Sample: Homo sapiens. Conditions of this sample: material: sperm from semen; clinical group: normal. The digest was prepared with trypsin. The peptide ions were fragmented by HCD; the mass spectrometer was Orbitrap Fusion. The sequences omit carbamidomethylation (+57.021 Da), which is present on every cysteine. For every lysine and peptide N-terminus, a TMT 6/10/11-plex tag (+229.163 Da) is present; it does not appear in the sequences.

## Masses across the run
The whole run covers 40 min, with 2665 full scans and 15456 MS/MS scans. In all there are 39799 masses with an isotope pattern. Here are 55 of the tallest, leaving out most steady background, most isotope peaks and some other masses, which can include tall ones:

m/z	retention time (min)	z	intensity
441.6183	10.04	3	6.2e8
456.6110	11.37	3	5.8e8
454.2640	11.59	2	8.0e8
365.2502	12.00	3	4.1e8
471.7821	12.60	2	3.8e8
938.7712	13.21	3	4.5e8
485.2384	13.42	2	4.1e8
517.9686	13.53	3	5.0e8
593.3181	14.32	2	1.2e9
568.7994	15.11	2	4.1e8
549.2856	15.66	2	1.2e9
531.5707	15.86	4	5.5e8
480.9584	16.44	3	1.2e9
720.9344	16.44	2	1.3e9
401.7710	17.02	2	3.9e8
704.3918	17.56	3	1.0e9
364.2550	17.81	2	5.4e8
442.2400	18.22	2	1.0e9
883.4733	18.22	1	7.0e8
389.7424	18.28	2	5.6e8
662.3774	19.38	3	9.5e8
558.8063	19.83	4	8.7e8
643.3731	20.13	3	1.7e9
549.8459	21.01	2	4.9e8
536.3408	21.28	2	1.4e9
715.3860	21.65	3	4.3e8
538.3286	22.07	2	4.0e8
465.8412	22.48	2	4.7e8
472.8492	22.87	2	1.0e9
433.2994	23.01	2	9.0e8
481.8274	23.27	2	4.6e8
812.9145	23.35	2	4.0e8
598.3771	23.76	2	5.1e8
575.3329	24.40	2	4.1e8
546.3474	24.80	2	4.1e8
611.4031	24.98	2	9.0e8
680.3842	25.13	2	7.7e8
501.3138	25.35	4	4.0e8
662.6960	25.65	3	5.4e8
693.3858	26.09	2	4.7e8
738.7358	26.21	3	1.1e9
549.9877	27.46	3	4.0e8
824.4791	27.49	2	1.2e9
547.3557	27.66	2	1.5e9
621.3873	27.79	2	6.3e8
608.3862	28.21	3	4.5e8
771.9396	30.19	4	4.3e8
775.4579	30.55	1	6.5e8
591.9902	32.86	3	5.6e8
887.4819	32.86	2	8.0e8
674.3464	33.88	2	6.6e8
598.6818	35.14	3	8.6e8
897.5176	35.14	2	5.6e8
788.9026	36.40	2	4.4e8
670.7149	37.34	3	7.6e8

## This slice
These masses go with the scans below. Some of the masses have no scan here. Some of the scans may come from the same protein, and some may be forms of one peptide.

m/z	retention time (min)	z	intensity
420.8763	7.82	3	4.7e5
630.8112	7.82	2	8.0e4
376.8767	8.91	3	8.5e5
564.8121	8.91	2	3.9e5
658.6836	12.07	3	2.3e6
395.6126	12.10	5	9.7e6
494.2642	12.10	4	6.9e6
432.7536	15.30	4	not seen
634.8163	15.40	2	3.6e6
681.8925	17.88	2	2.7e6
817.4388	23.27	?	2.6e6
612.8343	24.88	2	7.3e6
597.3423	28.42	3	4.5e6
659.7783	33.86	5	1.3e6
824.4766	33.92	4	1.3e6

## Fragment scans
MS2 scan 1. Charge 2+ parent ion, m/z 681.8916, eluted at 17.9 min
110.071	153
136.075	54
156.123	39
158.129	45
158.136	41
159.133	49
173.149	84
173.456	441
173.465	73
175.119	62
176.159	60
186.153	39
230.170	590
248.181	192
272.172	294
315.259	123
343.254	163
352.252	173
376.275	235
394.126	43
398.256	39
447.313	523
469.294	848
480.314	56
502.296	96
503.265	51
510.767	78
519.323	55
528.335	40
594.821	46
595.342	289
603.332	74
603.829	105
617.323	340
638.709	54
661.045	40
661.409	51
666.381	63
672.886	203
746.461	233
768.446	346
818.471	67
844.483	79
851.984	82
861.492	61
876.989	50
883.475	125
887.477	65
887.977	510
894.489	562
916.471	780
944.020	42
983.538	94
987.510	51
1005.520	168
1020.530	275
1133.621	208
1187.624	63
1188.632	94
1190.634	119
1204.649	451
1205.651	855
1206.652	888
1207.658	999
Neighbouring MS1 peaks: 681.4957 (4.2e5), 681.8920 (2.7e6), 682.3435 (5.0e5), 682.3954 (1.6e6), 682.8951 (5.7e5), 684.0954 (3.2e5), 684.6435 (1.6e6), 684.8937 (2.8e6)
Ranked matches:
* LHDALDAK plus a sodium ion in place of a proton (+21.982 Da), site not determined, probable, 90%
Labelled peaks: y1 +K (376.28); y2 +A (447.31); y5 +ALD(na) (768.45); y6 +D (883.48); y7 +H (1020.53); y7++ (510.77); b1 +L (343.25); b2 +H (480.31); b3 +D (595.34); b4 +A (666.38); b6 +LD(na) (916.47); b7 +A (987.51); a1 (315.26); p-H2O++ (672.89); Imm-H (110.07); tag ion (230.17)

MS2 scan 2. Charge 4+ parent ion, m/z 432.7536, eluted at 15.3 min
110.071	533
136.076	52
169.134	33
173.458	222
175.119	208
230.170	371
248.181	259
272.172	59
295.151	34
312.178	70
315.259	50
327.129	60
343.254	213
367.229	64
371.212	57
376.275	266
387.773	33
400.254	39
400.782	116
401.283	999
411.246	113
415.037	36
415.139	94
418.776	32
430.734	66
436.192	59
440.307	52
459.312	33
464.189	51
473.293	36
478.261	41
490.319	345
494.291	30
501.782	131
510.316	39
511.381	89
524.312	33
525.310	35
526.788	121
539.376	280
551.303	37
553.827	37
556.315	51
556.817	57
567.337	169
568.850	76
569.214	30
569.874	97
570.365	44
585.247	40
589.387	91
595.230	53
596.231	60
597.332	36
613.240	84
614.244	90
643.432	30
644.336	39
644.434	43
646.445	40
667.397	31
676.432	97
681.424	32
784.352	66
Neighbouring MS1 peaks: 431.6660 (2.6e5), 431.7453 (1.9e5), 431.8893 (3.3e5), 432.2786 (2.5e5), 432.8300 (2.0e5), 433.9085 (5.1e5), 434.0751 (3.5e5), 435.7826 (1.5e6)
Ranked matches:
* IPVHPNDHVNK, secure, 99%
Labelled peaks: y1 +K (376.28); y2 +N (490.32); y3 +V (589.39); y6++ +NDH (478.26); y7++ +P (526.79); b1 +I (343.25); b2 +P (440.31); b3 +V (539.38); b4 +H (676.43); b7++ +PND (501.78); y2-NH3 (473.29); a1 (315.26); a3 (511.38); int. PND (327.13); int. HPND (464.19); Imm-H (110.07); tag ion (230.17)

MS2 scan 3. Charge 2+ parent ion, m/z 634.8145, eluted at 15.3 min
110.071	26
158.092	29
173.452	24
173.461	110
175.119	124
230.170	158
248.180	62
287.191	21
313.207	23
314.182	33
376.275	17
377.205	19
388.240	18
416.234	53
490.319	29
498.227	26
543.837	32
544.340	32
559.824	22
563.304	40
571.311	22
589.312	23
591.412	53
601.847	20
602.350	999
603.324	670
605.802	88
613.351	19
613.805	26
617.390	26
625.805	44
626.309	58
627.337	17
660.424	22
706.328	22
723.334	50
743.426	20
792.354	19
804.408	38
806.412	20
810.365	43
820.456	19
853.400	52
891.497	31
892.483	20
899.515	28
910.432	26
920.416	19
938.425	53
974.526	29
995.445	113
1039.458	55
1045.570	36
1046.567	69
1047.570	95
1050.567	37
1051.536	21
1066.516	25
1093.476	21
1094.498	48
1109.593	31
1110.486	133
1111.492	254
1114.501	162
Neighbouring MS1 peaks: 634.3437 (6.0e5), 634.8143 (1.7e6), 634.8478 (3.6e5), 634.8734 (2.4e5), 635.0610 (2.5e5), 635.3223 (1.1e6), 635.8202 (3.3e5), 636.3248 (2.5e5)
Ranked matches:
* GEFCSQGVR, secure, 99%
Labelled peaks: y1 +R (175.12); y6 (706.33); y7 +F (853.40); b1 +G (287.19); b2 +E (416.23); b3 +F (563.30); b4 +C (723.33); b5 +S (810.37); b6 +Q (938.43); b7 +G (995.45); y1-NH3 (158.09); y3-NH3 (314.18); b5-H2O (792.35); b6-H2O (920.42); a2 (388.24); a6 (910.43); p-H2O++ (625.81); p-NH3++ (626.31); tag ion (230.17)
Apparently also in the isolation window: M(ox)ACGLGGK (2+, m/z 634.35): y1 (376.28); y3 (490.32); y5 (660.42); y6 (820.46); y7 (891.50)

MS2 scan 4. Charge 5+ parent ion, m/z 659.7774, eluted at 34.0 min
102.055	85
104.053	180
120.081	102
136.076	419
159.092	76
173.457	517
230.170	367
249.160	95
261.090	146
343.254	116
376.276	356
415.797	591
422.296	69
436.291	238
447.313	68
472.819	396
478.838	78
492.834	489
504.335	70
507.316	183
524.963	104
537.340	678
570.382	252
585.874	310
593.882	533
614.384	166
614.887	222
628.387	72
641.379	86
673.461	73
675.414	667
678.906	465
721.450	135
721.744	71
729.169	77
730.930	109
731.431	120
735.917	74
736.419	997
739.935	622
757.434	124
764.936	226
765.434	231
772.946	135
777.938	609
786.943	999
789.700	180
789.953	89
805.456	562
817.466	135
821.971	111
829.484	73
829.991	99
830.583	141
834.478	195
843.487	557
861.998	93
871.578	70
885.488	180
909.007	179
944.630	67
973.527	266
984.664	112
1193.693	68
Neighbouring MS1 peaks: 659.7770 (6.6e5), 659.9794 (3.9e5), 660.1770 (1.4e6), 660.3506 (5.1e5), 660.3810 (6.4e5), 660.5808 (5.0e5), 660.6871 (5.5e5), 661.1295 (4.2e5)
Ranked matches:
* NKGIIWGEDTLMEYLENPKK, secure, 99%
Labelled peaks: y1 +K (376.28); y3 +PK (830.58); y3++ (415.80); y4 +N (944.63); y4++ (472.82); y5++ +E (537.34); y6++ +L (593.88); y7++ +Y (675.41); y8++ +E (739.94); y9++ +M (805.46); y10++ +L (862.00); b4 (871.58); b4++ (436.29); b5 +I (984.66); b5++ (492.83); b6++ +W (585.87); b7++ +G (614.38); b8++ +E (678.91); b9++ +D (736.42); b10++ +T (786.94); b11++ +L (843.49); b12++ +M (909.01); b13++ +E (973.53); y8-H2O++ (730.93); b10-H2O++ (777.94); b11-H2O++ (834.48); int. ME (261.09); Imm-E (102.06); Imm-M (104.05); Imm-Y (136.08); Imm-W (159.09); tag ion (230.17); b7++ isotope (614.89); y8-H2O++ isotope (731.43)

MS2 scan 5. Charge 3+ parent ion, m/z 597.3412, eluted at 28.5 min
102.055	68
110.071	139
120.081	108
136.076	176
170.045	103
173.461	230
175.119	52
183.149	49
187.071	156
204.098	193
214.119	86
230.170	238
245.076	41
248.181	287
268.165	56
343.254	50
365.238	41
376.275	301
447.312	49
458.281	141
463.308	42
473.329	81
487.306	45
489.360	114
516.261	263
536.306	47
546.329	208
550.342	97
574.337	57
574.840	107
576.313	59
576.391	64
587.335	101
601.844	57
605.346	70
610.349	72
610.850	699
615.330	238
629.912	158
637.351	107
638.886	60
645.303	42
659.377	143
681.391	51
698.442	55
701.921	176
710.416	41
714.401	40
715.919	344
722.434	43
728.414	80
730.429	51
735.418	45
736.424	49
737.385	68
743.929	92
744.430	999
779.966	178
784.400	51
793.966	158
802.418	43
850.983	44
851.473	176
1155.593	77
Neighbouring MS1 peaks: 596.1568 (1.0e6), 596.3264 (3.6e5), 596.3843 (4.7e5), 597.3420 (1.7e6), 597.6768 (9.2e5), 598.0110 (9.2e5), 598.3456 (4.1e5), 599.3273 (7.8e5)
Ranked matches:
* IDFEKEPLGVNA, secure, 99%
Labelled peaks: y2 +NA (204.10); b1 +I (343.25); b2 +D (458.28); b3 +F (605.35); b5++ +EK (546.33); b6++ +E (610.85); b7++ +P (659.38); b8++ +L (715.92); b9++ +G (744.43); b10++ +V (793.97); b11++ +N (850.98); y2-NH3 (187.07); b3-H2O (587.34); b6-H2O++ (601.84); b9-H2O++ (735.42); int. VN (214.12); int. PLG (268.17); int. EK (487.31); Imm-E (102.06); Imm-F (120.08); tag ion (230.17)

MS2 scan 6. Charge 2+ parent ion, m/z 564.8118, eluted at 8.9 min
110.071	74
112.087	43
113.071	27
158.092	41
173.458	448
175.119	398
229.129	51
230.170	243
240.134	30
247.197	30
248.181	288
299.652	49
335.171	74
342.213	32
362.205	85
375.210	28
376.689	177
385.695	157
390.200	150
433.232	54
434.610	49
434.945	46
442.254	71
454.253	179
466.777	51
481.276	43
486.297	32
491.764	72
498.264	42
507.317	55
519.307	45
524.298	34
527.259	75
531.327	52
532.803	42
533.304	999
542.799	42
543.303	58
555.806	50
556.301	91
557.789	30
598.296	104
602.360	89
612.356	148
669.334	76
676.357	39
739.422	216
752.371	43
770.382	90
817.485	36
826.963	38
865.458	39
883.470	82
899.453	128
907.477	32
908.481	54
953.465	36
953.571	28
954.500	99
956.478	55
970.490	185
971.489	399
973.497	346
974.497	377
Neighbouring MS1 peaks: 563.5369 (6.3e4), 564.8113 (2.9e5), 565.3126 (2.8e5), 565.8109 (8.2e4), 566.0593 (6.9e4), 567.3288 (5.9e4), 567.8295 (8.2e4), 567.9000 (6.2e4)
Ranked matches:
* CHAATLAR, secure, 99%
Labelled peaks: y1 +R (175.12); y5 (531.33); y6 +A (602.36); y7 +H (739.42); b1 +C (390.20); b2 +H (527.26); b3 +A (598.30); b4 +A (669.33); b4++ (335.17); b5 +T (770.38); b5++ (385.70); b6 +L (883.47); b7 +A (954.50); y1-NH3 (158.09); y2-NH3 (229.13); y3-NH3 (342.21); b5-H2O (752.37); b5-H2O++ (376.69); b6-H2O (865.46); b6-H2O++ (433.23); a1 (362.21); p-H2O++ (555.81); p-NH3++ (556.30); Imm-H (110.07); Imm-R-NH3 (112.09); tag ion (230.17)

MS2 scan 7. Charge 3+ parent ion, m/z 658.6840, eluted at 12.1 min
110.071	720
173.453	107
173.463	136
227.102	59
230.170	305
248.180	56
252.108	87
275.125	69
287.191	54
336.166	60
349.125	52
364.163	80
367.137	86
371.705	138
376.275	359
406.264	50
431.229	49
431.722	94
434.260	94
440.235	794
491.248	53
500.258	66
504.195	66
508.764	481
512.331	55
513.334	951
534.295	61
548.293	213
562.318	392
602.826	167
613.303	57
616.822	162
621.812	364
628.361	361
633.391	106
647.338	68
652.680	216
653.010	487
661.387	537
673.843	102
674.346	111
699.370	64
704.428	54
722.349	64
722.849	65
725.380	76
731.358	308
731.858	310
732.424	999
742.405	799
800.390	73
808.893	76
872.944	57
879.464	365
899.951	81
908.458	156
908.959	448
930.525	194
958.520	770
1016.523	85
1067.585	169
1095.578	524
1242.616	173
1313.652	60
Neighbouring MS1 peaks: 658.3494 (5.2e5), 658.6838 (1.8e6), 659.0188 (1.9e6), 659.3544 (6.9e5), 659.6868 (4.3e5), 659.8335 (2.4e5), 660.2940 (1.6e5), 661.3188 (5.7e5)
Ranked matches:
* GFQVAPEHHNDHK, secure, 99%
Labelled peaks: y1 +K (376.28); y2 +H (513.33); y3 +D (628.36); y4 +N (742.41); y4++ (371.71); y5 +H (879.46); y5++ (440.24); y6 +H (1016.52); y6++ (508.76); y8 +PE (1242.62); y8++ (621.81); y9 +A (1313.65); b1 +G (287.19); b2 +F (434.26); b3 +Q (562.32); b4 +V (661.39); b5 +A (732.42); b7 +PE (958.52); b8 +H (1095.58); b8++ (548.29); b9++ +H (616.82); b10++ +N (673.84); b11++ +D (731.36); y4-NH3 (725.38); y5-H2O++ (431.23); y5-NH3++ (431.72); y8-NH3++ (613.30); b11-H2O++ (722.35); b11-NH3++ (722.85); a2 (406.26); a4 (633.39); a5 (704.43); a7 (930.53); a8 (1067.59); p-H2O+++ (652.68); p-NH3+++ (653.01); int. PE (227.10); int. HN (252.11); int. HH (275.13); int. PEH (364.16); int. HND (367.14); int. HHND (504.20); Imm-H (110.07); tag ion (230.17); b10++ isotope (674.35); b11++ isotope (731.86)

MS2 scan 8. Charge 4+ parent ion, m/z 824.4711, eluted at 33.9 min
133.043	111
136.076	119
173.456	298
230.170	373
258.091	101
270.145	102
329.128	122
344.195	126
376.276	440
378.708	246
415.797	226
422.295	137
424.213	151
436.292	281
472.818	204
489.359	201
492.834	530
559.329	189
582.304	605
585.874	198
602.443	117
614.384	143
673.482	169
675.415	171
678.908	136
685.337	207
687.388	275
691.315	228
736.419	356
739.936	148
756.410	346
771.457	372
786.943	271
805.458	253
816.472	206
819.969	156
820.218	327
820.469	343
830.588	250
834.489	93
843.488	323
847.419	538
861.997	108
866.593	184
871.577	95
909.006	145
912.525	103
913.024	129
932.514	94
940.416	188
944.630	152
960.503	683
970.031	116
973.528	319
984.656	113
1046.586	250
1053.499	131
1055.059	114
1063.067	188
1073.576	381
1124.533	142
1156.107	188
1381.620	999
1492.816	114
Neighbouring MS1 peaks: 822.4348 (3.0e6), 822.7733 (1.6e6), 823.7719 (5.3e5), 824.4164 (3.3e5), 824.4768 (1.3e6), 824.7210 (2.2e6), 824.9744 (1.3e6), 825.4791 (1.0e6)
Same neutral mass as scan 4, at another charge and at about the same time. Shared peaks include scan 4's y3, y3++, y4, y4++, y7++, y8++, y9++ and y10++.
Ranked matches:
* NKGIIWGEDTLMEYLENPKK, secure, 99%
Labelled peaks: y1 +K (376.28); y3 +PK (830.59); y3++ (415.80); y4 +N (944.63); y4++ (472.82); y7++ +YLE (675.42); y8++ +E (739.94); y9++ +M (805.46); y10++ +L (862.00); y11++ +T (912.53); y12++ +D (970.03); y14++ +GE (1063.07); y15++ +W (1156.11); b4 (871.58); b4++ (436.29); b5 +I (984.66); b5++ (492.83); b6++ +W (585.87); b7++ +G (614.38); b8++ +E (678.91); b9++ +D (736.42); b10++ +T (786.94); b11++ +L (843.49); b12++ +M (909.01); b13++ +E (973.53); b14++ +Y (1055.06); a2 (673.48); p-H2O++++ (819.97); p-NH3++++ (820.22); Imm-Y (136.08); tag ion (230.17); p-NH3++++ isotope (820.47); y11++ isotope (913.02)

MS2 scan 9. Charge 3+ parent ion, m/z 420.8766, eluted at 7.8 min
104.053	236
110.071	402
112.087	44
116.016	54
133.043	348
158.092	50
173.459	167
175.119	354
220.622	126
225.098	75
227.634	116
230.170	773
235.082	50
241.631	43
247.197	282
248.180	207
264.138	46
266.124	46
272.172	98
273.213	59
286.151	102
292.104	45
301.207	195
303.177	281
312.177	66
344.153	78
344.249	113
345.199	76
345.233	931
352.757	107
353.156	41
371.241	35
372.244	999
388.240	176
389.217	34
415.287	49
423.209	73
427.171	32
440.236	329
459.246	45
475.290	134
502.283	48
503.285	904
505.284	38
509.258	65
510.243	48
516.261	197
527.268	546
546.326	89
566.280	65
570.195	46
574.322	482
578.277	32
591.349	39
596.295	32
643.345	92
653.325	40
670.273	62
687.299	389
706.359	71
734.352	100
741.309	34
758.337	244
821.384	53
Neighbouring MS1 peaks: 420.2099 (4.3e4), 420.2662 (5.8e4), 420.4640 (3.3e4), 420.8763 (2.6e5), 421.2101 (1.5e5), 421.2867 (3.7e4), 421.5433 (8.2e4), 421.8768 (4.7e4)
Ranked matches:
* AAMACSHQR, secure, 99%
Labelled peaks: y1 +R (175.12); y2 +Q (303.18); y3 +H (440.24); y3++ (220.62); y4 +S (527.27); y4++ (264.14); y5 +C (687.30); y5++ (344.15); y6 +A (758.34); b1 +A (301.21); b2 +A (372.24); b3 +M (503.29); b4 +A (574.32); b5 +C (734.35); b6 +S (821.38); y1-NH3 (158.09); y2-NH3 (286.15); y3-NH3 (423.21); y4-H2O (509.26); y4-NH3 (510.24); y5-NH3 (670.27); y6-NH3 (741.31); a1 (273.21); a2 (344.25); a3 (475.29); a4 (546.33); a5 (706.36); int. SH (225.10); int. HQ (266.12); int. SHQ (353.16); Imm-M (104.05); Imm-H (110.07); Imm-R-NH3 (112.09); Imm-C(cam) (133.04); tag ion (230.17)

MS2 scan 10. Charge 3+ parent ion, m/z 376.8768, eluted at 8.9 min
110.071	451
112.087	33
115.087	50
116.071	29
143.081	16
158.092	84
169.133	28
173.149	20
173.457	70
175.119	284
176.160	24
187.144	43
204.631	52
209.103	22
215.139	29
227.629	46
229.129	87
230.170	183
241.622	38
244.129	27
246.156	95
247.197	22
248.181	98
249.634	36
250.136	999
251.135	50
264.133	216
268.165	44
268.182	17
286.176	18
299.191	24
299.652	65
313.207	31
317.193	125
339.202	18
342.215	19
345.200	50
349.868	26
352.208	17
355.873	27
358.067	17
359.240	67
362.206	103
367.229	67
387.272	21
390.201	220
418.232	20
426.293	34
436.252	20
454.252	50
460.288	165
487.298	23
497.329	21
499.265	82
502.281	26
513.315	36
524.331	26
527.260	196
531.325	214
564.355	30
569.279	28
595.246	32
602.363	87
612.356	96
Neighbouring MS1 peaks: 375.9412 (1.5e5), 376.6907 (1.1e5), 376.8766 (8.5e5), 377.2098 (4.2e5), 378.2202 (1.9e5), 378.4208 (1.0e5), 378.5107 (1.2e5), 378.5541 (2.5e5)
Same neutral mass as scan 6, at another charge and at about the same time. Recurring here: scan 6's b1, b2, y1, y5 and y6.
Ranked matches:
* CHAATLAR, secure, 99%
Labelled peaks: y1 +R (175.12); y2 +A (246.16); y3 +L (359.24); y4 +T (460.29); y5 +A (531.33); y6 +A (602.36); b1 +C (390.20); b2 +H (527.26); b2++ (264.13); b3++ +A (299.65); y1-NH3 (158.09); y2-NH3 (229.13); y3-NH3 (342.22); y5-H2O (513.32); a1 (362.21); a2 (499.27); int. AA-CO (115.09); int. AA (143.08); int. TL-CO (187.14); int. HA (209.10); int. TL (215.14); int. AAT (244.13); int. ATL-H2O (268.17); int. ATL (286.18); Imm-H (110.07); Imm-R-NH3 (112.09); tag ion (230.17)

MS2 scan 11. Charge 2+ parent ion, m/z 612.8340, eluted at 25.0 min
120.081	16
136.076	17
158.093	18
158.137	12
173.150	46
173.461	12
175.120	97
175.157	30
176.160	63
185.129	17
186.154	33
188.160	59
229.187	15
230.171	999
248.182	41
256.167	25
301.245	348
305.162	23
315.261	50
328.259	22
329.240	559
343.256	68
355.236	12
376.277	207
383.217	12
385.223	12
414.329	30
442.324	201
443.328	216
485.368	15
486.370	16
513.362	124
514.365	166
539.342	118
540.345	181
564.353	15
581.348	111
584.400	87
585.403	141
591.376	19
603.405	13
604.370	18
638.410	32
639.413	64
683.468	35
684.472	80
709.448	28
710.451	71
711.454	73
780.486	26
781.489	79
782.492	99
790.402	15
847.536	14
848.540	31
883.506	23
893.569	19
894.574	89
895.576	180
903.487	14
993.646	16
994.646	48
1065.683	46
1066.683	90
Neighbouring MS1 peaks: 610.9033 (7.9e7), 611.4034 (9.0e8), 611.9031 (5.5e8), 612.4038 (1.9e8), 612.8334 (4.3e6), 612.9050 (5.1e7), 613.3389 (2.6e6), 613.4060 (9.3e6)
Ranked matches:
* LCEGTLFR, probable, 90%
Labelled peaks: y1 +R (175.12); b1 +L (343.26); b5 (790.40); b6 +L (903.49); y1-NH3 (158.09); y2-NH3 (305.16); a1 (315.26); Imm-F (120.08); tag ion (230.17)

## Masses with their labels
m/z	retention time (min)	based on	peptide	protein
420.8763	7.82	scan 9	AAMACSHQR	HYAL3
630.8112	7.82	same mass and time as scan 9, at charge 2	AAMACSHQR	HYAL3
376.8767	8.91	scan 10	CHAATLAR	HYAL3
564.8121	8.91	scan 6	CHAATLAR	HYAL3
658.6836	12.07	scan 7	GFQVAPEHHNDHK	ACO1
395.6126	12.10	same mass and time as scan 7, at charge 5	GFQVAPEHHNDHK	ACO1
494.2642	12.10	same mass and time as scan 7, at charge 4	GFQVAPEHHNDHK	ACO1
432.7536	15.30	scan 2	IPVHPNDHVNK	FH
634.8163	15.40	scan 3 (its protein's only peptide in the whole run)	GEFCSQGVR	VPS51 (rests on one peptide)
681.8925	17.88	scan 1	LHDALDAK plus a sodium ion in place of a proton (+21.982 Da), site not determined	FH
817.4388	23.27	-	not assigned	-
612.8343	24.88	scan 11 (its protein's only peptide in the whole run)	LCEGTLFR	ELMO3 (rests on one peptide)
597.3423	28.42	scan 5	IDFEKEPLGVNA	ACO1
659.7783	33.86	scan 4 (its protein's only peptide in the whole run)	NKGIIWGEDTLMEYLENPKK	CYCS (rests on one peptide)
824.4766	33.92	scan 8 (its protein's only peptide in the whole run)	NKGIIWGEDTLMEYLENPKK	CYCS (rests on one peptide)

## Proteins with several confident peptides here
- Scans 1 and 2: 2 peptides of Fumarate hydratase, mitochondrial (FH, P07954). These scans cover residues 173-183 and 214-221 of its 510 residues.
- Scans 5 and 7: 2 peptides of Cytoplasmic aconitate hydratase (ACO1, P21399). These scans cover residues 401-413 and 568-579 of its 889 residues.
- Scans 6, 9 and 10: 2 peptides of Hyaluronidase-3 (HYAL3, O43820). These scans cover residues 220-227 and 352-360 of its 417 residues.